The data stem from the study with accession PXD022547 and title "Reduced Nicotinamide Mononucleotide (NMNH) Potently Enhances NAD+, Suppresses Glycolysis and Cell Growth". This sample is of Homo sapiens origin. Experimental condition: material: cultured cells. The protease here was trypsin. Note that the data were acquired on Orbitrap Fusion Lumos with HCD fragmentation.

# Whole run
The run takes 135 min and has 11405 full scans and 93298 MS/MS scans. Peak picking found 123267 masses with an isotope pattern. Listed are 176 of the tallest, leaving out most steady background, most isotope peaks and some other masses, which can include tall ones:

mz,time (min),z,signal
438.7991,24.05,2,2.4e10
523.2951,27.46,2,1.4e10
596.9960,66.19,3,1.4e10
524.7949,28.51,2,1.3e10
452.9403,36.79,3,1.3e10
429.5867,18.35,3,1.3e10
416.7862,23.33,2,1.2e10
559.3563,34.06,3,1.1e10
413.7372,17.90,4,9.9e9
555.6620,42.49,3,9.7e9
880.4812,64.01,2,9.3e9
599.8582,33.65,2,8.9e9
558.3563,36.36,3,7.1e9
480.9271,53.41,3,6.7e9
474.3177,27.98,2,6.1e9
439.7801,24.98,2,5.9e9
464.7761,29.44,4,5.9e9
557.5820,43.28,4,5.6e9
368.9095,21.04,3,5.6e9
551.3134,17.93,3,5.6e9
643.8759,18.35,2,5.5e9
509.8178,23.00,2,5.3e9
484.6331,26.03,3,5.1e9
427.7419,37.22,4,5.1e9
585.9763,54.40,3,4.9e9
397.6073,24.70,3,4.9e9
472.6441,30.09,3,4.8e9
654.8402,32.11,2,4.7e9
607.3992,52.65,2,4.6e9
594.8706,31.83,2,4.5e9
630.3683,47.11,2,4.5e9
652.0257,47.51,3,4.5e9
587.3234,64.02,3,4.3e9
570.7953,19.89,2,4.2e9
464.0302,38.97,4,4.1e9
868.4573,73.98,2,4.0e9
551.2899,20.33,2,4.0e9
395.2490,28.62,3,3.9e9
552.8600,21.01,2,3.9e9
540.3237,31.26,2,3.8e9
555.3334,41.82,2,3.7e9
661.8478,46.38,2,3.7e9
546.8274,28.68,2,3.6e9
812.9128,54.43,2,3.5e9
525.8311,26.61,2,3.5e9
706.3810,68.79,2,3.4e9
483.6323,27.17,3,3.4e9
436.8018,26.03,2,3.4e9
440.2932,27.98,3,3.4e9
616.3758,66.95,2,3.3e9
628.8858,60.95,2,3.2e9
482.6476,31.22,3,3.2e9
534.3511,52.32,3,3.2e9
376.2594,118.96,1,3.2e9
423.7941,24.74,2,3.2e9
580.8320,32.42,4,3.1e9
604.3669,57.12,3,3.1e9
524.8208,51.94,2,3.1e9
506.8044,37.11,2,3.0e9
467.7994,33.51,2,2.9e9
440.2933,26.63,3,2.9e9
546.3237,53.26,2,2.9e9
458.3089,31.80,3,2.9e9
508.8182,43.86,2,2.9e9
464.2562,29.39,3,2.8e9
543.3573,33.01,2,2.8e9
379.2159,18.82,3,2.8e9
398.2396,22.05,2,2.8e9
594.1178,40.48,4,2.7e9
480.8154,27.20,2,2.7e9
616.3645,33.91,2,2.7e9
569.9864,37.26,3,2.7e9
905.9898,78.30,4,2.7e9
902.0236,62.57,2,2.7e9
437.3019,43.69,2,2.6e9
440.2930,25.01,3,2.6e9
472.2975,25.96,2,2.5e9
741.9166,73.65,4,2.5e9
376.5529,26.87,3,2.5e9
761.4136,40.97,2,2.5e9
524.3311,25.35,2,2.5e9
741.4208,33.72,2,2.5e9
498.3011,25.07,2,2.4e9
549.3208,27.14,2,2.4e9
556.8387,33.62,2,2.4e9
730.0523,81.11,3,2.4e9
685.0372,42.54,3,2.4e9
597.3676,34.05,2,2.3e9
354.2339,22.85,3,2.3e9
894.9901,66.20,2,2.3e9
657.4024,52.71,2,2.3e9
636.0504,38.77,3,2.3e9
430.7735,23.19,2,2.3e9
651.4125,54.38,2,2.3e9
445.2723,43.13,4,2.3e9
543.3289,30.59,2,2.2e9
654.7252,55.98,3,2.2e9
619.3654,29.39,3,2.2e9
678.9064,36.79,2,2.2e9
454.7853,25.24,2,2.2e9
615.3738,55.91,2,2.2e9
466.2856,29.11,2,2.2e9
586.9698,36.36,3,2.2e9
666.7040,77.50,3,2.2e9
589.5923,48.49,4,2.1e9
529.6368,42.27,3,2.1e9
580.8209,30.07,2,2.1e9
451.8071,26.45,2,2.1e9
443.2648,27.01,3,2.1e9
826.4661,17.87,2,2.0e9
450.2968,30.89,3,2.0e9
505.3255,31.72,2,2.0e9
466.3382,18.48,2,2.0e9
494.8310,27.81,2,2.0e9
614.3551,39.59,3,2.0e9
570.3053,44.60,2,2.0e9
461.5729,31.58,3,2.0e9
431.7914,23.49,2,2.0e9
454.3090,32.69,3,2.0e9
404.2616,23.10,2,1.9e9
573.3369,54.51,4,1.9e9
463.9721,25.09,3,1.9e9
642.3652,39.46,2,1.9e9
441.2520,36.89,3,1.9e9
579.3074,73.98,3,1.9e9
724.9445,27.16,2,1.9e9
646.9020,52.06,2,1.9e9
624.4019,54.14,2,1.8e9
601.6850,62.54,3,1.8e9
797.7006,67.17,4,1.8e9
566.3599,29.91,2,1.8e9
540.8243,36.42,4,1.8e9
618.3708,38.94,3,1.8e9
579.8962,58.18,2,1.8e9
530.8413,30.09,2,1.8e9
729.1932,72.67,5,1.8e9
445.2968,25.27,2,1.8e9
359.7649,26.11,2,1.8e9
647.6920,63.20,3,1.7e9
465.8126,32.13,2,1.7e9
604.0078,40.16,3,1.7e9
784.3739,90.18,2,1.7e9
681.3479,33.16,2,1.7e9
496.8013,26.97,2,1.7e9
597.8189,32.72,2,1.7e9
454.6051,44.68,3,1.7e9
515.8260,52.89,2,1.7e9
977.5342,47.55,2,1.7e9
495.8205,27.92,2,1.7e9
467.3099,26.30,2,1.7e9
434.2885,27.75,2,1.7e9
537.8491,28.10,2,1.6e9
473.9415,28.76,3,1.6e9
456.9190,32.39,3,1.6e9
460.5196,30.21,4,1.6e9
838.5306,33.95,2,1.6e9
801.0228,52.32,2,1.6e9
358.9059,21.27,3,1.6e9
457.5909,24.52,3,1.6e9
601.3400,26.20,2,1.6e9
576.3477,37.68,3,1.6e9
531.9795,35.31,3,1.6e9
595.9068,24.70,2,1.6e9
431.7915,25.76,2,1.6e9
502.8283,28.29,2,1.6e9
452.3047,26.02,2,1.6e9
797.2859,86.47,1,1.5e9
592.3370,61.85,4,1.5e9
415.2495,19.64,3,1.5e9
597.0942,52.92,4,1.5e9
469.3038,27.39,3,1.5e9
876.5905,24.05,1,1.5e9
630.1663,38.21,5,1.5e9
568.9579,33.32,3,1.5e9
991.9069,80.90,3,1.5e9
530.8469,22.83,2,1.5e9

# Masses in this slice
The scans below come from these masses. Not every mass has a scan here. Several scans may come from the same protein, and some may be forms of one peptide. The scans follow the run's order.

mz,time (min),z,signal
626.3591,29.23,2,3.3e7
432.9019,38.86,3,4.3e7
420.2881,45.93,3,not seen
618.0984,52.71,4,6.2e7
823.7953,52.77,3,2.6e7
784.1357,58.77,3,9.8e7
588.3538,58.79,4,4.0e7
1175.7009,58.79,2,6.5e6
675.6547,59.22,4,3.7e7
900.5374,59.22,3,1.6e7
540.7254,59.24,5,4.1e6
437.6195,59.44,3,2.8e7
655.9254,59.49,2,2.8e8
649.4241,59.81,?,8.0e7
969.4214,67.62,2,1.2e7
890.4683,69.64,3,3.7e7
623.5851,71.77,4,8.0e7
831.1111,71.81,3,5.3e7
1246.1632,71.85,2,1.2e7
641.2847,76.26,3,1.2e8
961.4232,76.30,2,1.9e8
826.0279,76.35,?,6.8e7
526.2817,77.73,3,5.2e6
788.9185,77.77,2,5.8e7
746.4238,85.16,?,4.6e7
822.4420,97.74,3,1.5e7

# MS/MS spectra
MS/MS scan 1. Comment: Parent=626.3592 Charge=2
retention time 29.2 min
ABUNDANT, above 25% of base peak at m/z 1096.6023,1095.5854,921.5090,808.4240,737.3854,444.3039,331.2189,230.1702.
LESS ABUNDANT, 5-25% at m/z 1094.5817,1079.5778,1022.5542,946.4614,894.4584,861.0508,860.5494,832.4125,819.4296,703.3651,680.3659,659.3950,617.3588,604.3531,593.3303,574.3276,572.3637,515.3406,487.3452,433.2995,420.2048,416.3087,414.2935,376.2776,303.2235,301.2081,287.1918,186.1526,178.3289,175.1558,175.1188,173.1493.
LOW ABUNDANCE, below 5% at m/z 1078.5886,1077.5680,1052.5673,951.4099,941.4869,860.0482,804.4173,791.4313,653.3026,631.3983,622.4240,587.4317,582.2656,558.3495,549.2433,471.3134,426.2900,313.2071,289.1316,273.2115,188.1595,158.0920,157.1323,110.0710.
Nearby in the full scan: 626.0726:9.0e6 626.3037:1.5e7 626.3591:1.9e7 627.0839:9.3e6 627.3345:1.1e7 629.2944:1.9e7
ID: (+229.16)-TLAGSC(+57.02)GK(+229.16)
ID confidence: almost certain
From: Chromatin assembly factor 1 subunit A (CHAF1A, Q13111)
Fragment annotation: whole tag at 230.17 | a1 at 303.22 | b1 at 331.22 | y1 at 376.28 | a2 at 416.31 | b2-H2O at 426.29 | y2 at 433.30 | b2 at 444.30 | a3 at 487.35 | b3 at 515.34 | b4 at 572.36 | y3 at 593.33 | parent-H2O++ at 617.36 | a5 at 631.40 | b5 at 659.40 | y4 at 680.37 | y5 at 737.39 | a6 at 791.43 | y6 at 808.42 | b6 at 819.43 | y7 at 921.51

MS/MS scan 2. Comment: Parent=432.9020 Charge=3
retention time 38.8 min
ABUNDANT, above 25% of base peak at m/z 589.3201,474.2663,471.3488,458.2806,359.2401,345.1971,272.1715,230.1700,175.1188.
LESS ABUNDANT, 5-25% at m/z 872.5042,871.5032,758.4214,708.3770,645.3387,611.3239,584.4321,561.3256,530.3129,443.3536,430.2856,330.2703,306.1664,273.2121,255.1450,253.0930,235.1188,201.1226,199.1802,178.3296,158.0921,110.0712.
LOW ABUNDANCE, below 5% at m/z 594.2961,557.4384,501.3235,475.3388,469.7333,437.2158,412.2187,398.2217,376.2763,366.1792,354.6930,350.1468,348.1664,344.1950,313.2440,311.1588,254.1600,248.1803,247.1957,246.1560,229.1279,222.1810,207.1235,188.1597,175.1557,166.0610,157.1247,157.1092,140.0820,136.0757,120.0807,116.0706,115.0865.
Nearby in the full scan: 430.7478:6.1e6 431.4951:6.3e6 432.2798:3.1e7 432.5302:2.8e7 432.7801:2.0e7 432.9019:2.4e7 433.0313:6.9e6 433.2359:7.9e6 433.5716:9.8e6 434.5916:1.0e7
ID: (+229.16)-DLMPHDLAR
ID confidence: almost certain
From: Trifunctional enzyme subunit beta, mitochondrial (HADHB, P55084)
Fragment annotation: Imm-H at 110.07 | y1-H2O at 157.11 | y1-NH3 at 158.09 | y1 at 175.12 | int. PH-CO at 207.12 | y2-NH3 at 229.13 | whole tag at 230.17 | int. PH at 235.12 | y2 at 246.16 | int. HD at 253.09 | y5++ at 306.17 | b1 at 345.20 | int. PHD at 350.15 | y6++ at 354.69 | y3 at 359.24 | int. HDL at 366.18 | b5++ at 412.22 | a2 at 430.29 | int. HDLA at 437.22 | b2 at 458.28 | b6++ at 469.73 | y4 at 474.27 | a3 at 561.33 | b3 at 589.32 | y5-NH3 at 594.30 | y5 at 611.32 | y6 at 708.38

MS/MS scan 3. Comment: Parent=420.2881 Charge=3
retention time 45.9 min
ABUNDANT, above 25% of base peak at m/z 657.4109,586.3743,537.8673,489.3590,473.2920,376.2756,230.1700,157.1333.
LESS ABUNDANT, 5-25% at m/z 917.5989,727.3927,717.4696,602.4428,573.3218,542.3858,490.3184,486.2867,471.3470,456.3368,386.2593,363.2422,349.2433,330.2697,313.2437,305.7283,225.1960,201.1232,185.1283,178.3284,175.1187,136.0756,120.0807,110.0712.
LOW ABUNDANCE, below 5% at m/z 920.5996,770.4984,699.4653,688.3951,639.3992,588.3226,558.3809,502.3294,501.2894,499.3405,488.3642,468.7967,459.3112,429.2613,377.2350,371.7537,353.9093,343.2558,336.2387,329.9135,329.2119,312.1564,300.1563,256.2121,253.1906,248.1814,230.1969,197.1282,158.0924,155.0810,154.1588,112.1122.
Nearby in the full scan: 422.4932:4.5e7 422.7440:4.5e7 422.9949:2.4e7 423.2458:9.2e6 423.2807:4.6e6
ID: ALK(+229.16)DLLK(+229.16)
ID confidence: almost certain
From: Prostaglandin reductase 1 (PTGR1, Q14914) (or a close relative)
Fragment annotation: a2 at 157.13 | b2 at 185.13 | whole tag at 230.17 | b4++ at 329.21 | y1 at 376.28 | b5-NH3++ at 377.24 | y2-H2O at 471.35 | y2 at 489.36 | y5++ at 537.87 | b3 at 542.39 | int. LK(+229.16)D at 586.37 | y3 at 602.44 | b4-H2O at 639.40 | b4 at 657.41 | y4-H2O at 699.47 | y4 at 717.47 | b5 at 770.50

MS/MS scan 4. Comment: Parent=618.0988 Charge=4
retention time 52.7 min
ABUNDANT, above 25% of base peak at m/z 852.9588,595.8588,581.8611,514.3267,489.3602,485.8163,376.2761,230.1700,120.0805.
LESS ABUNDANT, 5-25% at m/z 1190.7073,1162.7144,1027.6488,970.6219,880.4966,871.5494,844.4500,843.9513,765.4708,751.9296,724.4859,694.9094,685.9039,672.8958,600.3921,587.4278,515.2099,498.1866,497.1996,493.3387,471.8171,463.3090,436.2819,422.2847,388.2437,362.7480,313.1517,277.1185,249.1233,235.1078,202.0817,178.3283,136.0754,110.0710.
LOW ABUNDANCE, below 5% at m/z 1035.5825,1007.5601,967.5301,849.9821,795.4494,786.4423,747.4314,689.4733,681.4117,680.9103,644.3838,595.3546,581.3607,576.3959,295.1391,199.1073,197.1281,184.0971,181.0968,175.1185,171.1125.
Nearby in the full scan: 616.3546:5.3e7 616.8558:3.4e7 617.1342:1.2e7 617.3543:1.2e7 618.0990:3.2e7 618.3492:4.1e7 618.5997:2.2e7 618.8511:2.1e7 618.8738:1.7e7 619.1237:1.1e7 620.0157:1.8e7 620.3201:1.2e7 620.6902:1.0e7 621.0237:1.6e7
ID: (+229.16)-K(+229.16)HFVGYPTNSDFELK(+229.16)
ID confidence: almost certain
From: Prostaglandin reductase 1 (PTGR1, Q14914)
Fragment annotation: Imm-H at 110.07 | Imm-F at 120.08 | Imm-Y at 136.08 | int. PT-CO at 171.11 | int. PT-H2O at 181.10 | int. PT at 199.11 | int. NS at 202.08 | whole tag at 230.17 | int. FE-CO at 249.12 | int. FE at 277.12 | int. PTN-H2O at 295.14 | int. PTN at 313.15 | b2++ at 362.75 | y1 at 376.28 | b3++ at 436.28 | b4++ at 485.82 | y2 at 489.36 | b5++ at 514.33 | int. PTNSD at 515.21 | b1 at 587.43 | b6++ at 595.86 | y3-H2O at 600.39 | b7++ at 644.38 | b8-H2O++ at 685.90 | b8++ at 694.91 | b2 at 724.49 | b9++ at 751.93 | y4 at 765.47 | b10-H2O++ at 786.44 | b10++ at 795.45 | b11-H2O++ at 843.95 | b11-NH3++ at 844.45 | b11++ at 852.96 | b3 at 871.55 | y5 at 880.50 | y6 at 967.53 | b4 at 970.62 | b5 at 1027.65 | a6 at 1162.71 | b6 at 1190.71

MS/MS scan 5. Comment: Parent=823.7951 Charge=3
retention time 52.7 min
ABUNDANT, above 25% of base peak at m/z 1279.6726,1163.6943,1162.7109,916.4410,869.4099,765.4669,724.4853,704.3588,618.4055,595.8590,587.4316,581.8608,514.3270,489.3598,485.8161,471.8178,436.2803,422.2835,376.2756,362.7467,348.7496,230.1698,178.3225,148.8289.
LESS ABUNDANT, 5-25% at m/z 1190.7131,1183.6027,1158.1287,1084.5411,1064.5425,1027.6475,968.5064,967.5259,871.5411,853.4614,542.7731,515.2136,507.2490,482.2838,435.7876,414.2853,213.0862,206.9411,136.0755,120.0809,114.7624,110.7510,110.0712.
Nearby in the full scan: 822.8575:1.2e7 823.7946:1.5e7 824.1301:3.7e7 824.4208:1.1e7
Same neutral mass as scan 4, in a different charge state and at about the same time. The peaks in common include that scan's b5, b5++, b6, b6++, y1, y2, y4 and y6.
ID: (+229.16)-K(+229.16)HFVGYPTNSDFELK(+229.16)
ID confidence: almost certain
From: Prostaglandin reductase 1 (PTGR1, Q14914)
Fragment annotation: Imm-H at 110.07 | Imm-F at 120.08 | Imm-Y at 136.08 | whole tag at 230.17 | b2++ at 362.75 | y1 at 376.28 | b3++ at 436.28 | b4++ at 485.82 | y2 at 489.36 | b5++ at 514.33 | int. PTNSD at 515.21 | b1 at 587.43 | b6++ at 595.86 | y3 at 618.41 | b2 at 724.49 | y4 at 765.47 | y6 at 967.53 | b5 at 1027.65 | y7-NH3 at 1064.54 | a6 at 1162.71 | b6 at 1190.71 | y9 at 1279.67
Probable second peptide in the scan: (+229.16)-VQSC(+57.02)PDPAVYGVVQSGDHIGR/3 at m/z 824.08, with y4 at 482.28 | b4 at 704.36 | b6 at 916.44 | b9 at 1183.60

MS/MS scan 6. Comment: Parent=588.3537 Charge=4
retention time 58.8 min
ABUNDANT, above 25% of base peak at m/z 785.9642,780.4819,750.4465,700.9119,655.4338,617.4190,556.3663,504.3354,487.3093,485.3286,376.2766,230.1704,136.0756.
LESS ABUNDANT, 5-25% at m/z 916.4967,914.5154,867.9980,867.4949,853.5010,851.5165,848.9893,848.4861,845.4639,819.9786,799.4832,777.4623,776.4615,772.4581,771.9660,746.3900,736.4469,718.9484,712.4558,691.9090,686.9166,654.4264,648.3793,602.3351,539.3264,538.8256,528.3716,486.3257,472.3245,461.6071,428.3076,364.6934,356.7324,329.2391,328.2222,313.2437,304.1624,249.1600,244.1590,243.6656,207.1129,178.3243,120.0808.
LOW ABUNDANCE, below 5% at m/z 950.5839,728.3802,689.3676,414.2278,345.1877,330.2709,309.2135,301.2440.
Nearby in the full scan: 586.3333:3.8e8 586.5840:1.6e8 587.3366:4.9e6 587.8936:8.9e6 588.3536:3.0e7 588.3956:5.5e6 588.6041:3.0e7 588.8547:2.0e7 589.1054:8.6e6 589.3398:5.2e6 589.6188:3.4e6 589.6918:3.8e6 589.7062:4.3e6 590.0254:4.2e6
ID: (+229.16)-VVGAVGSDEK(+229.16)VAYLQK(+229.16)
ID confidence: almost certain
From: Prostaglandin reductase 1 (PTGR1, Q14914)
Fragment annotation: Imm-Y at 136.08 | whole tag at 230.17 | y2-NH3++ at 244.16 | a1 at 301.24 | y3++ at 309.21 | b1 at 329.24 | y1 at 376.28 | b2 at 428.31 | b3 at 485.33 | y2-H2O at 486.33 | y2-NH3 at 487.31 | y2 at 504.34 | a4 at 528.37 | b4 at 556.37 | int. DEK(+229.16) at 602.34 | y3 at 617.42 | y7++ at 654.43 | b5 at 655.43 | int. SDEK(+229.16) at 689.37 | b10-H2O++ at 691.91 | b10++ at 700.91 | b6 at 712.46 | y8++ at 718.95 | b11++ at 750.45 | y9++ at 776.46 | y4 at 780.48 | b12++ at 785.96 | b7 at 799.48 | y10++ at 819.98 | y11++ at 848.49 | y11++ isotope at 848.99 | y5 at 851.52 | b13++ at 867.49 | b13++ isotope at 868.00 | b8 at 914.52 | y6 at 950.58

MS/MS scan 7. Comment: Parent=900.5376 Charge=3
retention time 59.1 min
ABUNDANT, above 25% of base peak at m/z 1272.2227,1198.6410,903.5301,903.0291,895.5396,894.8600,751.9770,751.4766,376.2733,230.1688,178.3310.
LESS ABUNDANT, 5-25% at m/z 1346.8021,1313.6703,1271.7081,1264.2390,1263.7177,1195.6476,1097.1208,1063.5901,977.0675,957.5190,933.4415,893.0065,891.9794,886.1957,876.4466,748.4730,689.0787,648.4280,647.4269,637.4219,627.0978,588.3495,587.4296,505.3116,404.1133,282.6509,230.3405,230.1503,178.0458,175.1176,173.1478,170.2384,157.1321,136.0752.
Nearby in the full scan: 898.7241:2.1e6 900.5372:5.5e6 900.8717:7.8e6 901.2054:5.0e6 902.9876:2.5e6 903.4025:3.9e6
ID: (+229.16)-K(+229.16)LSEK(+229.16)LDSTDFTGTIK(+229.16)
ID confidence: almost certain
From: Transferrin receptor protein 1 (TFRC, P02786)
Fragment annotation: whole tag at 230.17 | y1 at 376.27 | b1 at 587.43 | b5++ at 637.42 | y4 at 647.43 | y5 at 748.47 | b7++ at 751.48 | b7++ isotope at 751.98 | parent-NH3+++ at 894.86 | y6 at 895.54 | b10++ at 903.03 | b10++ isotope at 903.53 | b14-H2O++ at 1097.12 | y9 at 1198.64 | y10 at 1313.67

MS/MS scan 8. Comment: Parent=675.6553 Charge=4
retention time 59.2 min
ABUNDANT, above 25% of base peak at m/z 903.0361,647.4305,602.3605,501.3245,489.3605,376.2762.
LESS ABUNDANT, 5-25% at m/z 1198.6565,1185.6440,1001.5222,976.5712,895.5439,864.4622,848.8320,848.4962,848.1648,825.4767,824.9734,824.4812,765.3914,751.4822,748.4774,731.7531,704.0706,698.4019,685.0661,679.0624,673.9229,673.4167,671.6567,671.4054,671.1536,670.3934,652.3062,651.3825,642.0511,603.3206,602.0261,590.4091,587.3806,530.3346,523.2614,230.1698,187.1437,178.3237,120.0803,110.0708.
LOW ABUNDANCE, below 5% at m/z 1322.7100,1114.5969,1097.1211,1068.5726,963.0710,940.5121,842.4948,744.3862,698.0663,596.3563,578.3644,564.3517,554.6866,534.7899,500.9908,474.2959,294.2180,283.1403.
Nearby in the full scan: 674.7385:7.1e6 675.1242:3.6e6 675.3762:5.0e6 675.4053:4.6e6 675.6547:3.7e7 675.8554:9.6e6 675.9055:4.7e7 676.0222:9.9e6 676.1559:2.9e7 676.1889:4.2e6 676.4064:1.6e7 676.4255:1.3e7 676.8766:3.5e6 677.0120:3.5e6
The same neutral mass as scan 7, in a different charge state and at about the same time. The peaks in common include scan 7's b7++, b10++, y1, y4, y5, y6 and y9.
ID: (+229.16)-K(+229.16)LSEK(+229.16)LDSTDFTGTIK(+229.16)
ID confidence: almost certain
From: Transferrin receptor protein 1 (TFRC, P02786)
Fragment annotation: Imm-F at 120.08 | whole tag at 230.17 | b1++ at 294.22 | y1 at 376.28 | y2 at 489.36 | b7+++ at 501.32 | b8+++ at 530.33 | y3 at 590.41 | b10+++ at 602.36 | y4 at 647.43 | b11+++ at 651.38 | parent-H2O++++ at 671.15 | parent-NH3++++ at 671.41 | parent-NH3++++ isotope at 671.66 | b12+++ at 685.07 | b13+++ at 704.07 | y5 at 748.48 | b7++ at 751.48 | y6 at 895.54 | b10++ at 903.04 | b11++ at 976.57 | b14-H2O++ at 1097.12 | y9 at 1198.66

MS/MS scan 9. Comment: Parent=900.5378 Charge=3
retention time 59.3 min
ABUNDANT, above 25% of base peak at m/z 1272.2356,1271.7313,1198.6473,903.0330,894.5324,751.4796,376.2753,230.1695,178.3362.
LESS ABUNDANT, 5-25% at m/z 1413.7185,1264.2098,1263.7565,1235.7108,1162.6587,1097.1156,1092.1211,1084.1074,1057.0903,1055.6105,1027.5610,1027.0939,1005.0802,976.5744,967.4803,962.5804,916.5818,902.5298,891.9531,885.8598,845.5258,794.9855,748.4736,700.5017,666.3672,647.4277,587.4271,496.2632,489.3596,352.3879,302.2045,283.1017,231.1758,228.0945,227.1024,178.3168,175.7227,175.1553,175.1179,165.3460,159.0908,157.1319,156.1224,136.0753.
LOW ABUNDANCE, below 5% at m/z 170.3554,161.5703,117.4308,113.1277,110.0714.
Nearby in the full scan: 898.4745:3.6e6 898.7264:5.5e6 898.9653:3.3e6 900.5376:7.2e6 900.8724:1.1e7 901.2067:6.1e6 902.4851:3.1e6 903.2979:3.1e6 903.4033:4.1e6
Same neutral mass as scan 8, at another charge and at about the same time. The peaks in common include that scan's b7++, b10++, b11++, y1, y2, y4, y5 and y9.
ID: (+229.16)-K(+229.16)LSEK(+229.16)LDSTDFTGTIK(+229.16)
ID confidence: almost certain
From: Transferrin receptor protein 1 (TFRC, P02786)
Fragment annotation: whole tag at 230.17 | y1 at 376.28 | y2 at 489.36 | b1 at 587.43 | y4 at 647.43 | b2 at 700.50 | y5 at 748.47 | b7++ at 751.48 | b8++ at 794.99 | b9++ at 845.53 | parent-H2O+++ at 894.53 | b10++ at 903.03 | b4 at 916.58 | b11++ at 976.57 | b12++ at 1027.09 | b13++ at 1055.61 | y15++ at 1057.09 | b14-H2O++ at 1097.12 | b15++ at 1162.66 | y9 at 1198.65

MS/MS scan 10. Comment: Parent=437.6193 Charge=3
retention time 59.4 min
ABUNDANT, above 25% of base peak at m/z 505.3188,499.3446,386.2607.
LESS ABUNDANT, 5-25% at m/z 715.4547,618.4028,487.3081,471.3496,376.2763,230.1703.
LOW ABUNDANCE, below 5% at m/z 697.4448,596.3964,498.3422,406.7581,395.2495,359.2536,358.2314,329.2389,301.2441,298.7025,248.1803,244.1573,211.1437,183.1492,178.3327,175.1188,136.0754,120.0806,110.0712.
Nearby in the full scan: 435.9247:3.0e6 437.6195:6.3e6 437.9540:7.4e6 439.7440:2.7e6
ID: (+229.16)-VGLPPLEK(+229.16)
ID confidence: almost certain
From: Trifunctional enzyme subunit beta, mitochondrial (HADHB, P55084)
Fragment annotation: int. LP-CO at 183.15 | int. LP at 211.14 | whole tag at 230.17 | y2-H2O++ at 244.16 | a1 at 301.24 | b1 at 329.24 | y4++ at 358.23 | y1-NH3 at 359.25 | y1 at 376.28 | b2 at 386.26 | y5++ at 406.76 | a3 at 471.35 | y2-H2O at 487.31 | b3 at 499.34 | y2 at 505.32 | b4 at 596.40 | y3 at 618.40 | y4-H2O at 697.44 | y4 at 715.45

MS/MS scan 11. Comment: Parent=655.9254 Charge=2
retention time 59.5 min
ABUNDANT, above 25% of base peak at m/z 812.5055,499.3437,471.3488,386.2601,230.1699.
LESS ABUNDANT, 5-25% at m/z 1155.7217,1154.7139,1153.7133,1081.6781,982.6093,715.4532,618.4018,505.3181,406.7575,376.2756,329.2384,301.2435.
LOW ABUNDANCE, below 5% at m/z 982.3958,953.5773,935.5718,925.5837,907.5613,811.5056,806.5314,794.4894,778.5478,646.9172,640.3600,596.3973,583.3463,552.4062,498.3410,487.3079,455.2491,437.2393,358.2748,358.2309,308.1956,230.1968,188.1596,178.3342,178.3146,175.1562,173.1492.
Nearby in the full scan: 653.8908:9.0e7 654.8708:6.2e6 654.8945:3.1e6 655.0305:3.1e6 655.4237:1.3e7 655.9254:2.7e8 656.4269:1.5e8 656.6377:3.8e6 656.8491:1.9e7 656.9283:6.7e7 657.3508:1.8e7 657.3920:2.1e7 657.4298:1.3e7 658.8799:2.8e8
Same neutral mass as scan 10, in a different charge state and at about the same time. The peaks in common include that scan's b3, b4, y1, y2, y3, y4, y4++ and y5++.
ID: (+229.16)-VGLPPLEK(+229.16)
ID confidence: almost certain
From: Trifunctional enzyme subunit beta, mitochondrial (HADHB, P55084)
Fragment annotation: whole tag at 230.17 | a1 at 301.24 | int. LPP at 308.20 | b1 at 329.24 | y4++ at 358.23 | y1 at 376.28 | b2 at 386.26 | y5++ at 406.76 | int. PPLE at 437.24 | a3 at 471.35 | y2-H2O at 487.31 | b3 at 499.34 | y2 at 505.32 | b4 at 596.40 | y3 at 618.40 | parent-H2O++ at 646.92 | y4 at 715.45 | y5-H2O at 794.49 | b6 at 806.53 | y5 at 812.51 | y6 at 925.58 | b7 at 935.57 | y7 at 982.61

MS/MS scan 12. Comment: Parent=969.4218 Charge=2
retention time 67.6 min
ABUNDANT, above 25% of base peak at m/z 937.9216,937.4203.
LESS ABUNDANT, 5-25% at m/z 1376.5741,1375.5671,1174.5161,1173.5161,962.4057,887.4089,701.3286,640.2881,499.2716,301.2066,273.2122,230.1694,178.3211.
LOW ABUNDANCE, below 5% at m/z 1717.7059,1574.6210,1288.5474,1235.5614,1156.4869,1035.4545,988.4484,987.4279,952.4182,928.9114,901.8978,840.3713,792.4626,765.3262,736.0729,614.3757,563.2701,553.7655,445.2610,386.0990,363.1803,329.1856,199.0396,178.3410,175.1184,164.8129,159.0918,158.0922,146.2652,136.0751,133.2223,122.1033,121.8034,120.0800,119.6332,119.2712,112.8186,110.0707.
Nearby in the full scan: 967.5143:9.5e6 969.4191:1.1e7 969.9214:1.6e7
ID: (+229.16)-AM(+15.99)DSDWFAENYMGR
ID confidence: almost certain
From: Trifunctional enzyme subunit beta, mitochondrial (HADHB, P55084)
Fragment annotation: Imm-F at 120.08 | Imm-Y at 136.08 | y1-NH3 at 158.09 | Imm-W at 159.09 | y1 at 175.12 | whole tag at 230.17 | a1 at 273.21 | b1 at 301.21 | y3 at 363.18 | b3-CH4SO at 499.27 | b3 at 563.27 | y5 at 640.29 | b5-CH4SO at 701.33 | b5 at 765.33 | y7 at 840.37 | b6-CH4SO at 887.41 | parent-CH4SO++ at 937.42 | y8 at 987.43 | y9-NH3 at 1156.49 | y9 at 1173.52 | y9 isotope at 1174.52 | y10 at 1288.55 | y11 at 1375.57 | y11 isotope at 1376.57

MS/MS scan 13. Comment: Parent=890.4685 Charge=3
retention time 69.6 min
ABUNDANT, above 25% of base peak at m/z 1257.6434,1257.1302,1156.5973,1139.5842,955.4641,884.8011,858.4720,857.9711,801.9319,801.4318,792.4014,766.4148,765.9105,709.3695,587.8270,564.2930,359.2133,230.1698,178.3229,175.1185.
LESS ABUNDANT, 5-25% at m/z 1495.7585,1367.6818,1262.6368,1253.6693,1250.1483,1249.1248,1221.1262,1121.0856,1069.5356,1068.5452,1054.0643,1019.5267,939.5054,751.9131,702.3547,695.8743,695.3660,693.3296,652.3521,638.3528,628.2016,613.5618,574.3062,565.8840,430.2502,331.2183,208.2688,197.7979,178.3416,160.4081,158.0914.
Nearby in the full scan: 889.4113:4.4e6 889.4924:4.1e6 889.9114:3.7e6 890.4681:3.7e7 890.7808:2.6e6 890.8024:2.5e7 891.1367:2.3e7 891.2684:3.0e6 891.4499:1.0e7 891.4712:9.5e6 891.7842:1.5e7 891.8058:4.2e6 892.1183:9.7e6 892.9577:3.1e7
ID: (+229.16)-EAGSQK(+229.16)DENLALYVENQFR
ID confidence: almost certain
From: Transferrin receptor protein 1 (TFRC, P02786)
Fragment annotation: y1-NH3 at 158.09 | y1 at 175.12 | whole tag at 230.17 | a1 at 331.22 | b1 at 359.21 | b2 at 430.25 | y4 at 564.29 | b4 at 574.31 | b7++ at 587.83 | b8++ at 652.35 | y5 at 693.33 | b5 at 702.35 | b9++ at 709.37 | b10++ at 765.91 | b10++ isotope at 766.41 | y6 at 792.40 | b11++ at 801.43 | b11++ isotope at 801.93 | b12++ at 857.97 | b12++ isotope at 858.47 | parent-NH3+++ at 884.80 | b13++ at 939.51 | y7 at 955.46 | y8 at 1068.55 | y9 at 1139.58 | y12 at 1495.76

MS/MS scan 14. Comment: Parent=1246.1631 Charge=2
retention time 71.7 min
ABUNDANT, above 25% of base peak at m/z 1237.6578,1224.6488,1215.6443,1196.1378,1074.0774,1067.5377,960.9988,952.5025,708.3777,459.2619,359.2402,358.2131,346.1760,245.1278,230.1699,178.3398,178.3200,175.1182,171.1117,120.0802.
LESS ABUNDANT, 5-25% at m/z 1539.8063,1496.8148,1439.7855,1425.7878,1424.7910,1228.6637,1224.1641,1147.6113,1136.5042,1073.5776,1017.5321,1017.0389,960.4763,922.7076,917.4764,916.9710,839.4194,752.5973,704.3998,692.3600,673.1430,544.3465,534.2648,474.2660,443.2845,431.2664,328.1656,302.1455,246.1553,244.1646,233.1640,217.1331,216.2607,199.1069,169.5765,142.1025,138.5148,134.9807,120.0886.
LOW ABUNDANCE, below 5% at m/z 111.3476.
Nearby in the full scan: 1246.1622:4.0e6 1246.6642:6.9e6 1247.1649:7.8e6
Compared with scan 2, this peptide measures about 1194.63 Da heavier. The peaks in common include that scan's y1, y2, y3, y4 and y6. Shifted by that mass: that scan's b1 to 1539.81 (b12 here).
ID: TPFLLSGTSYK(+229.16)DLMPHDLAR
ID confidence: almost certain
From: Trifunctional enzyme subunit beta, mitochondrial (HADHB, P55084)
Fragment annotation: Imm-F at 120.08 | a2 at 171.11 | y1 at 175.12 | b2 at 199.11 | int. PF-CO at 217.13 | whole tag at 230.17 | int. PF at 245.13 | y2 at 246.16 | b3-H2O at 328.17 | b3 at 346.18 | int. PFL at 358.21 | y3 at 359.24 | a4 at 431.27 | b4 at 459.26 | y4 at 474.27 | int. PHDLA at 534.26 | y6 at 708.38 | y7 at 839.42 | y14++ at 916.97 | y14++ isotope at 917.48 | y8 at 952.50 | y16++ at 1017.04 | y16++ isotope at 1017.53 | b10 at 1067.54 | y17++ at 1073.58 | y17++ isotope at 1074.08 | parent-NH3++ at 1237.66 | b11 at 1424.79 | b11 isotope at 1425.79 | b12 at 1539.81

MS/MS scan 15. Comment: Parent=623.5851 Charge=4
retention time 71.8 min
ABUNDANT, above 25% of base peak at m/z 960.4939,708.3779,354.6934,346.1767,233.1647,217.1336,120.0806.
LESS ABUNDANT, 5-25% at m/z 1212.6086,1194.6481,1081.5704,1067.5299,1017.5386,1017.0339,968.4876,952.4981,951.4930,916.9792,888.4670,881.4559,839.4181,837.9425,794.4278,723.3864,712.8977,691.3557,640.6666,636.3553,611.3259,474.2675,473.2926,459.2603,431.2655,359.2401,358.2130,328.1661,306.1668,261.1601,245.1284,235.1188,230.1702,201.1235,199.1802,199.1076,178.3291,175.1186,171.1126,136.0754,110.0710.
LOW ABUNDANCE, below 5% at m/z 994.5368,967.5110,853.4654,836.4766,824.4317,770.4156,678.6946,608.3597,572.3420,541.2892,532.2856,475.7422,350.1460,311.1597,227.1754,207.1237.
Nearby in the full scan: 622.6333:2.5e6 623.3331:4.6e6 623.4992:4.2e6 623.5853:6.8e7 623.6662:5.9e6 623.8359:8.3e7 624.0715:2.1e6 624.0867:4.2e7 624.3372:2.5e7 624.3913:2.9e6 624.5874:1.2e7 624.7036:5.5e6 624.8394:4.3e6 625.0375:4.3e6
The same neutral mass as scan 14, at another charge and at about the same time. Recurring here: scan 14's y1, y3, y4, y6, y7, y8, y14++ and y16++.
ID: TPFLLSGTSYK(+229.16)DLMPHDLAR
ID confidence: almost certain
From: Trifunctional enzyme subunit beta, mitochondrial (HADHB, P55084)
Fragment annotation: Imm-H at 110.07 | Imm-F at 120.08 | Imm-Y at 136.08 | a2 at 171.11 | y1 at 175.12 | b2 at 199.11 | int. LL-CO at 199.18 | int. LS at 201.12 | int. PH-CO at 207.12 | int. PF-CO at 217.13 | int. LL at 227.18 | whole tag at 230.17 | int. FL-CO at 233.16 | int. PH at 235.12 | int. PF at 245.13 | int. FL at 261.16 | y5++ at 306.17 | b3-H2O at 328.17 | b3 at 346.18 | int. PHD at 350.15 | y6++ at 354.69 | int. PFL at 358.21 | y3 at 359.24 | a4 at 431.27 | b4 at 459.26 | int. K(+229.16)D at 473.29 | y4 at 474.27 | b5 at 572.34 | int. SYK(+229.16) at 608.36 | y5 at 611.33 | int. YK(+229.16)D at 636.36 | y15+++ at 640.67 | y6-NH3 at 691.36 | y6 at 708.38 | b11++ at 712.90 | int. SYK(+229.16)D at 723.39 | b12++ at 770.42 | y11++ at 794.43 | y12++ at 837.94 | y7 at 839.42 | y13++ at 888.47 | y14++ at 916.98 | y15-H2O++ at 951.49 | y8 at 952.50 | y15++ at 960.49 | y16++ at 1017.03 | y16++ isotope at 1017.54 | b10 at 1067.53

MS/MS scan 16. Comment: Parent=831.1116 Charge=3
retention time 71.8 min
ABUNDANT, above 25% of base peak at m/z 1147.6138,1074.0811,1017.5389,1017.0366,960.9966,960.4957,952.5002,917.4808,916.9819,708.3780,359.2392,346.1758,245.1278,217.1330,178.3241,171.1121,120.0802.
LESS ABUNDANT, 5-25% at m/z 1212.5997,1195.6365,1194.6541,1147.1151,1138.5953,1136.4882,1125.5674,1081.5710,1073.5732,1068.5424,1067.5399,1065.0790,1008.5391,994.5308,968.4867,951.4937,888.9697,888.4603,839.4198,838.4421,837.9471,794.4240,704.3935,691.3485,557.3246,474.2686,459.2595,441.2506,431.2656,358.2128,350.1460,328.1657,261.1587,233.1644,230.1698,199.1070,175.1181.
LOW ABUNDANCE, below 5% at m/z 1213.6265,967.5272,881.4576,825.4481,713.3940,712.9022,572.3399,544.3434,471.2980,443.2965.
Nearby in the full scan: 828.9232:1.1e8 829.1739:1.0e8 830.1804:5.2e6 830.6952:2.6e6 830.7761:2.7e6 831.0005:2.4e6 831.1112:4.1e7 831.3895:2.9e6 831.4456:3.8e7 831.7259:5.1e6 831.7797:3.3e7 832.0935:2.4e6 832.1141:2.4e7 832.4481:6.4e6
Same neutral mass as scan 14, in a different charge state and at about the same time. The peaks in common include that scan's y3, y4, y6, y7, y8, y14++, y16++ and y17++.
ID: TPFLLSGTSYK(+229.16)DLMPHDLAR
ID confidence: almost certain
From: Trifunctional enzyme subunit beta, mitochondrial (HADHB, P55084)
Fragment annotation: Imm-F at 120.08 | a2 at 171.11 | y1 at 175.12 | b2 at 199.11 | int. PF-CO at 217.13 | whole tag at 230.17 | int. FL-CO at 233.16 | int. PF at 245.13 | int. FL at 261.16 | b3-H2O at 328.17 | b3 at 346.18 | int. PHD at 350.15 | int. PFL at 358.21 | y3 at 359.24 | a4 at 431.27 | b4-H2O at 441.25 | b4 at 459.26 | int. PFLL at 471.30 | y4 at 474.27 | b5 at 572.34 | y6-NH3 at 691.35 | b11-NH3++ at 704.39 | y6 at 708.38 | b11++ at 712.90 | y11++ at 794.42 | y12++ at 837.95 | y12++ isotope at 838.44 | y7 at 839.42 | y13++ at 888.46 | y13++ isotope at 888.97 | y14++ at 916.98 | y14++ isotope at 917.48 | y15-H2O++ at 951.49 | y8 at 952.50 | y15++ at 960.50 | y15++ isotope at 961.00 | y16++ at 1017.04 | y16++ isotope at 1017.54 | y17-NH3++ at 1065.08 | b10 at 1067.54 | b10 isotope at 1068.54 | y17++ at 1073.57 | y18-NH3++ at 1138.60 | y18++ at 1147.12 | y19++ at 1195.64

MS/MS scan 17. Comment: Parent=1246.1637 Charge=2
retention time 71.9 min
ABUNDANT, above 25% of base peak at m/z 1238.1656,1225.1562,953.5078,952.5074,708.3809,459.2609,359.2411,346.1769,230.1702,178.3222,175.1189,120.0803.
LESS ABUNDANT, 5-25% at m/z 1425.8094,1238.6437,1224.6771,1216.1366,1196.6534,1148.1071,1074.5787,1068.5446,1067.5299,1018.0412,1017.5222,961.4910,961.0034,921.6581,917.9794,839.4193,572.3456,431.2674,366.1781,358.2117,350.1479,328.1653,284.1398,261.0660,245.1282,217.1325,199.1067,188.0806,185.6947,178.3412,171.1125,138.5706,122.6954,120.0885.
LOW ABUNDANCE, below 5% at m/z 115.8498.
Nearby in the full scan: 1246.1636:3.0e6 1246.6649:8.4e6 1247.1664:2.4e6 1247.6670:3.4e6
Same neutral mass as scan 16, at another charge and at about the same time. Recurring here: scan 16's b3, b4, b5, y1, y3, y6, y7 and y8.
ID: TPFLLSGTSYK(+229.16)DLMPHDLAR
ID confidence: almost certain
From: Trifunctional enzyme subunit beta, mitochondrial (HADHB, P55084)
Fragment annotation: Imm-F at 120.08 | a2 at 171.11 | y1 at 175.12 | b2 at 199.11 | whole tag at 230.17 | b3-H2O at 328.17 | b3 at 346.18 | int. PHD at 350.15 | int. PFL at 358.21 | y3 at 359.24 | int. HDL at 366.18 | a4 at 431.27 | b4 at 459.26 | b5 at 572.35 | y6 at 708.38 | y7 at 839.42 | y8 at 952.51 | y8 isotope at 953.51

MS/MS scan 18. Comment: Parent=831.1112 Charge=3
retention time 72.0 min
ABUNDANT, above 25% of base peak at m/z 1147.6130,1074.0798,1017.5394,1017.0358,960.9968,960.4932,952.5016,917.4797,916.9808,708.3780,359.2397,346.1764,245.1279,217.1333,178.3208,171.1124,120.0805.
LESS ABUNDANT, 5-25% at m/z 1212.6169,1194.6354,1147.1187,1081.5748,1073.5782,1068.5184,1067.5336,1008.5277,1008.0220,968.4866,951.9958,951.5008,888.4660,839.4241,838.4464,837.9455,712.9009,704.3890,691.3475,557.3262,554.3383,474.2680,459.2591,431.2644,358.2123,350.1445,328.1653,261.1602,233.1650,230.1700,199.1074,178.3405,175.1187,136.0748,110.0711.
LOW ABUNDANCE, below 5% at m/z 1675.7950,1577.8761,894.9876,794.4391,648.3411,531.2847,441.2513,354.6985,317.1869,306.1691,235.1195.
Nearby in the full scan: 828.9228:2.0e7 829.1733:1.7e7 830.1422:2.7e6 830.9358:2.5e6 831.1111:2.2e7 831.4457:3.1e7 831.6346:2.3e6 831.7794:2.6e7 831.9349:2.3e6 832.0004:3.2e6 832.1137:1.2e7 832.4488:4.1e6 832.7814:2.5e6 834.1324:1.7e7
The same neutral mass as scan 14, at another charge and at about the same time. Shared peaks include that scan's y3, y4, y6, y7, y8, y14++, y16++ and y17++.
ID: TPFLLSGTSYK(+229.16)DLMPHDLAR
ID confidence: almost certain
From: Trifunctional enzyme subunit beta, mitochondrial (HADHB, P55084)
Fragment annotation: Imm-H at 110.07 | Imm-F at 120.08 | Imm-Y at 136.07 | a2 at 171.11 | y1 at 175.12 | b2 at 199.11 | int. PF-CO at 217.13 | whole tag at 230.17 | int. FL-CO at 233.17 | int. PH at 235.12 | int. PF at 245.13 | int. FL at 261.16 | y5++ at 306.17 | b3-H2O at 328.17 | b3 at 346.18 | int. PHD at 350.14 | int. PFL at 358.21 | y3 at 359.24 | a4 at 431.26 | b4-H2O at 441.25 | b4 at 459.26 | y4 at 474.27 | b5-H2O at 554.34 | y6-NH3 at 691.35 | b11-NH3++ at 704.39 | y6 at 708.38 | b11++ at 712.90 | y12++ at 837.95 | y12++ isotope at 838.45 | y7 at 839.42 | y13++ at 888.47 | y14++ at 916.98 | y14++ isotope at 917.48 | y8 at 952.50 | y15++ at 960.49 | y15++ isotope at 961.00 | y16-H2O++ at 1008.02 | y16-NH3++ at 1008.53 | y16++ at 1017.04 | y16++ isotope at 1017.54 | b10 at 1067.53 | y17++ at 1073.58 | y18++ at 1147.12 | y18++ isotope at 1147.61

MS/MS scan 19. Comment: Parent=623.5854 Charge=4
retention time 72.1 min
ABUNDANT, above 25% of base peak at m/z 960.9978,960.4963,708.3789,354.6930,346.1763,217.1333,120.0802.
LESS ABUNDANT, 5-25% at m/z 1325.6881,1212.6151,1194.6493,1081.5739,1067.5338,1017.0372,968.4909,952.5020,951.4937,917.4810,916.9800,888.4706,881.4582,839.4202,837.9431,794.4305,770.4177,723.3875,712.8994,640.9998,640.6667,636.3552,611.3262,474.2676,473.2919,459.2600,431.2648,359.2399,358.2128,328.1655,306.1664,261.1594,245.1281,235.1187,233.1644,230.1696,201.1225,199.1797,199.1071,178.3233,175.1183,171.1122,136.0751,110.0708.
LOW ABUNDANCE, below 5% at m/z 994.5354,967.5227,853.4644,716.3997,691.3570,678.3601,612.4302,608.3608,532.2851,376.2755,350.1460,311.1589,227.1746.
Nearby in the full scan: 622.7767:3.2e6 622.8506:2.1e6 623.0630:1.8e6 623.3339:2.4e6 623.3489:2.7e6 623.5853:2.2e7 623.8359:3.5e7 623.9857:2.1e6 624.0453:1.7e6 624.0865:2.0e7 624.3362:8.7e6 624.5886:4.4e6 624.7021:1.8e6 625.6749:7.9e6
The same neutral mass as scan 17, in a different charge state and at about the same time. Recurring here: scan 17's b2, b3, b4, y1, y3, y6, y7 and y8.
ID: TPFLLSGTSYK(+229.16)DLMPHDLAR
ID confidence: almost certain
From: Trifunctional enzyme subunit beta, mitochondrial (HADHB, P55084)
Fragment annotation: Imm-H at 110.07 | Imm-F at 120.08 | Imm-Y at 136.08 | a2 at 171.11 | y1 at 175.12 | b2 at 199.11 | int. LL-CO at 199.18 | int. LS at 201.12 | int. PF-CO at 217.13 | int. LL at 227.17 | whole tag at 230.17 | int. FL-CO at 233.16 | int. PH at 235.12 | int. PF at 245.13 | int. FL at 261.16 | y5++ at 306.17 | b3-H2O at 328.17 | b3 at 346.18 | int. PHD at 350.15 | y6++ at 354.69 | int. PFL at 358.21 | y3 at 359.24 | a4 at 431.26 | b4 at 459.26 | int. K(+229.16)D at 473.29 | y4 at 474.27 | int. SYK(+229.16) at 608.36 | y5 at 611.33 | int. YK(+229.16)D at 636.36 | y15+++ at 640.67 | y15+++ isotope at 641.00 | y16+++ at 678.36 | y6-NH3 at 691.36 | y6 at 708.38 | b11++ at 712.90 | b7 at 716.40 | int. SYK(+229.16)D at 723.39 | b12++ at 770.42 | y11++ at 794.43 | y12++ at 837.94 | y7 at 839.42 | y13++ at 888.47 | y14++ at 916.98 | y14++ isotope at 917.48 | y15-H2O++ at 951.49 | y8 at 952.50 | y15++ at 960.50 | y15++ isotope at 961.00 | y16++ at 1017.04 | b10 at 1067.53

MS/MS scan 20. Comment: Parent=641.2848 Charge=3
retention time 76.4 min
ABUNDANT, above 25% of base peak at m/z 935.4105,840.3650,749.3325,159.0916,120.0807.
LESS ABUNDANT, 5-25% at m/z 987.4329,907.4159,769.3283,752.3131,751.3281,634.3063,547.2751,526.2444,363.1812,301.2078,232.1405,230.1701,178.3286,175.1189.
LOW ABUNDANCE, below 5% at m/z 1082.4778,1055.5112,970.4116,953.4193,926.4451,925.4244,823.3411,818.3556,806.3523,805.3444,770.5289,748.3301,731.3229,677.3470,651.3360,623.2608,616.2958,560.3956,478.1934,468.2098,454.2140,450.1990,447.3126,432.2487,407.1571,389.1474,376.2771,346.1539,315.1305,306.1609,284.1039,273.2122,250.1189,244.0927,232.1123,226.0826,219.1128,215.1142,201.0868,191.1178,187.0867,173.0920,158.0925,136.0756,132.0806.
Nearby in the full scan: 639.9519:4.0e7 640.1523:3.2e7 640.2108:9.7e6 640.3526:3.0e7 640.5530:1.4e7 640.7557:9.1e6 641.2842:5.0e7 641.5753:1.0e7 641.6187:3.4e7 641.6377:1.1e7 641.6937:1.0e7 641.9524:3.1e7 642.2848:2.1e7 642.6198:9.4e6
Compared with scan 12, this peptide measures about 16.00 Da lighter. The peaks in common include that scan's b1, y1, y3, y7 and y8. Shifted by that mass: scan 12's b3 to 547.28, b5 to 749.33.
ID: (+229.16)-AMDSDWFAENYMGR
ID confidence: almost certain
From: Trifunctional enzyme subunit beta, mitochondrial (HADHB, P55084)
Fragment annotation: Imm-F at 120.08 | Imm-Y at 136.08 | y1-NH3 at 158.09 | Imm-W at 159.09 | int. AE-CO at 173.09 | y1 at 175.12 | int. FA-CO at 191.12 | int. AE at 201.09 | y2-NH3 at 215.11 | int. FA at 219.11 | int. EN-H2O at 226.08 | whole tag at 230.17 | y2 at 232.14 | int. EN at 244.09 | a1 at 273.21 | b1 at 301.21 | int. AEN at 315.13 | y3-NH3 at 346.15 | y3 at 363.18 | int. SDW at 389.15 | int. ENY at 407.16 | b2 at 432.25 | int. AENY at 478.19 | y4 at 526.24 | b3 at 547.28 | b4-H2O at 616.30 | y5-NH3 at 623.26 | b4 at 634.31 | b5-H2O at 731.32 | b5 at 749.33 | y6 at 769.33 | y7-NH3 at 823.34 | y7 at 840.37 | a6 at 907.42 | b6 at 935.41 | y8-NH3 at 970.41 | y8 at 987.43 | b7 at 1082.48

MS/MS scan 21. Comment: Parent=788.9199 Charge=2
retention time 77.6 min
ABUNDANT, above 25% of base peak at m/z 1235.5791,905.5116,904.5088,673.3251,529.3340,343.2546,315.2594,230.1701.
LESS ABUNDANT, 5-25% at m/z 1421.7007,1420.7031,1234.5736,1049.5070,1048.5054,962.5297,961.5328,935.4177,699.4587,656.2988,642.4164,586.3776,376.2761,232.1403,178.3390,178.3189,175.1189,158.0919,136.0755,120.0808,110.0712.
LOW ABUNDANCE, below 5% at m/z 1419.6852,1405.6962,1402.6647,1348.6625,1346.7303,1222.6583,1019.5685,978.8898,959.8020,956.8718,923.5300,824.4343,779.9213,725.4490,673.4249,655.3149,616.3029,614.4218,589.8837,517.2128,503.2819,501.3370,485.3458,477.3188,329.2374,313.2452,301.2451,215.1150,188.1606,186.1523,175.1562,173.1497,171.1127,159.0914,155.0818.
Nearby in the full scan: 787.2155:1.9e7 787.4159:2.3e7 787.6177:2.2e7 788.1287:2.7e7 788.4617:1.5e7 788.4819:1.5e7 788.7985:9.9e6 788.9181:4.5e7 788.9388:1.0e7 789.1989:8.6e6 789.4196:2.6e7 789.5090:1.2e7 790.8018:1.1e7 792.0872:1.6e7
ID: (+229.16)-IWIFDGPTGEGR
ID confidence: almost certain
From: WD repeat-containing protein 36 (WDR36, Q8NI36)
Fragment annotation: Imm-F at 120.08 | int. GP at 155.08 | y1-NH3 at 158.09 | Imm-W at 159.09 | y1 at 175.12 | y2-NH3 at 215.12 | whole tag at 230.17 | y2 at 232.14 | a1 at 315.26 | b1 at 343.25 | a2 at 501.34 | b2 at 529.33 | a3 at 614.42 | y6 at 616.30 | b3 at 642.42 | y7-H2O at 655.31 | y7-NH3 at 656.30 | y7 at 673.33 | parent-H2O++ at 779.92 | b5 at 904.51 | b5 isotope at 905.51 | y9 at 935.42 | b6 at 961.53 | y10 at 1048.51 | y11 at 1234.57

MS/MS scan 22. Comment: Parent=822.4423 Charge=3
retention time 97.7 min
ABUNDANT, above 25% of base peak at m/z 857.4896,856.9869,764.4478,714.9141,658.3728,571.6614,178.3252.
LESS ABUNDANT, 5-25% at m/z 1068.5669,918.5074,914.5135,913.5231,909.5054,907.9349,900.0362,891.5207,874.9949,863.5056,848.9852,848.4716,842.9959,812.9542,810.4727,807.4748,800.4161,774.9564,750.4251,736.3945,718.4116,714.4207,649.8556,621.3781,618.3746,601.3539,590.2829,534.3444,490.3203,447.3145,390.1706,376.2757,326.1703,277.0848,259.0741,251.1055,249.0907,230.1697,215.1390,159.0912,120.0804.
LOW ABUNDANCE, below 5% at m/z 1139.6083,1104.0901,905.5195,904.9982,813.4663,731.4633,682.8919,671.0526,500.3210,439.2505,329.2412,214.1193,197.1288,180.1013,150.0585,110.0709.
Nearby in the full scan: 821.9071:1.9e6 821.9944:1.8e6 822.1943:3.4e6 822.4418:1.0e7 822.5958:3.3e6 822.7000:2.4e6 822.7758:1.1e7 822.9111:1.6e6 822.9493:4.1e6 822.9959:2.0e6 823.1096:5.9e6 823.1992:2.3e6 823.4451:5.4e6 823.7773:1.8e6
ID: (+229.16)-ALK(+229.16)NNSNDIVNAIM(+15.99)ELTM
ID confidence: highly likely
From: Nascent polypeptide-associated complex subunit alpha (NACA, Q13765)
Fragment annotation: y1 at 150.06 | whole tag at 230.17 | y2 at 251.11 | int. IM(+15.99)E at 390.17 | b5++ at 500.32 | b8-NH3++ at 649.86 | b8++ at 658.37 | b9++ at 714.91 | b10++ at 764.45 | b11-NH3++ at 812.95 | b12-NH3++ at 848.47 | b12++ at 856.99 | b12++ isotope at 857.49 | b13++ at 913.52

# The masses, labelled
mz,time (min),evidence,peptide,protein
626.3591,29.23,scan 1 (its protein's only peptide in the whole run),(+229.16)-TLAGSC(+57.02)GK(+229.16),CHAF1A (rests on one peptide)
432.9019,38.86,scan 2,(+229.16)-DLMPHDLAR,HADHB
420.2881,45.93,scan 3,ALK(+229.16)DLLK(+229.16),PTGR1 (or a close relative)
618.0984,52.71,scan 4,(+229.16)-K(+229.16)HFVGYPTNSDFELK(+229.16),PTGR1
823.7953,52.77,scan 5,(+229.16)-K(+229.16)HFVGYPTNSDFELK(+229.16),PTGR1
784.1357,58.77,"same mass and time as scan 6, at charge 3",(+229.16)-VVGAVGSDEK(+229.16)VAYLQK(+229.16),PTGR1
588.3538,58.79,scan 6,(+229.16)-VVGAVGSDEK(+229.16)VAYLQK(+229.16),PTGR1
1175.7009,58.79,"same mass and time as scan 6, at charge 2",(+229.16)-VVGAVGSDEK(+229.16)VAYLQK(+229.16),PTGR1
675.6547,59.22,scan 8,(+229.16)-K(+229.16)LSEK(+229.16)LDSTDFTGTIK(+229.16),TFRC
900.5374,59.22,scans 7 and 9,(+229.16)-K(+229.16)LSEK(+229.16)LDSTDFTGTIK(+229.16),TFRC
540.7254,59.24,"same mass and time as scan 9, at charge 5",(+229.16)-K(+229.16)LSEK(+229.16)LDSTDFTGTIK(+229.16),TFRC
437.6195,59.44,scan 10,(+229.16)-VGLPPLEK(+229.16),HADHB
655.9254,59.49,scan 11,(+229.16)-VGLPPLEK(+229.16),HADHB
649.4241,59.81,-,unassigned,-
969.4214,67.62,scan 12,(+229.16)-AM(+15.99)DSDWFAENYMGR,HADHB
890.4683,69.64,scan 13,(+229.16)-EAGSQK(+229.16)DENLALYVENQFR,TFRC
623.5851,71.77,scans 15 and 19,TPFLLSGTSYK(+229.16)DLMPHDLAR,HADHB
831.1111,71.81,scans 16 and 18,TPFLLSGTSYK(+229.16)DLMPHDLAR,HADHB
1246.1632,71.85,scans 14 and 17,TPFLLSGTSYK(+229.16)DLMPHDLAR,HADHB
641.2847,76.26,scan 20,(+229.16)-AMDSDWFAENYMGR,HADHB
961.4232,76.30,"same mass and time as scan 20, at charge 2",(+229.16)-AMDSDWFAENYMGR,HADHB
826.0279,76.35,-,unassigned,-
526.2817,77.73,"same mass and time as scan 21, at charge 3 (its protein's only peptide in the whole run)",(+229.16)-IWIFDGPTGEGR,WDR36 (rests on one peptide)
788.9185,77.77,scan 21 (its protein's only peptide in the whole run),(+229.16)-IWIFDGPTGEGR,WDR36 (rests on one peptide)
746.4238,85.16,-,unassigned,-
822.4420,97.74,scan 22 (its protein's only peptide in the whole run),(+229.16)-ALK(+229.16)NNSNDIVNAIM(+15.99)ELTM,NACA (rests on one peptide)

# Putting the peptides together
- Scans 2, 10, 11, 12, 14, 15, 16, 17, 18, 19 and 20: 4 peptides of Trifunctional enzyme subunit beta, mitochondrial (HADHB, P55084). These scans cover residues 62-81, 392-405 and 409-416 of its 474 residues.
- Scans 3, 4, 5 and 6: 3 peptides of Prostaglandin reductase 1 (PTGR1, Q14914). These scans cover residues 11-25, 169-184 and 283-289 of its 329 residues. 1 of the peptides could also come from a close relative.
- Scans 7, 8, 9 and 13: 2 peptides of Transferrin receptor protein 1 (TFRC, P02786). These scans cover residues 130-145 and 156-174 of its 760 residues.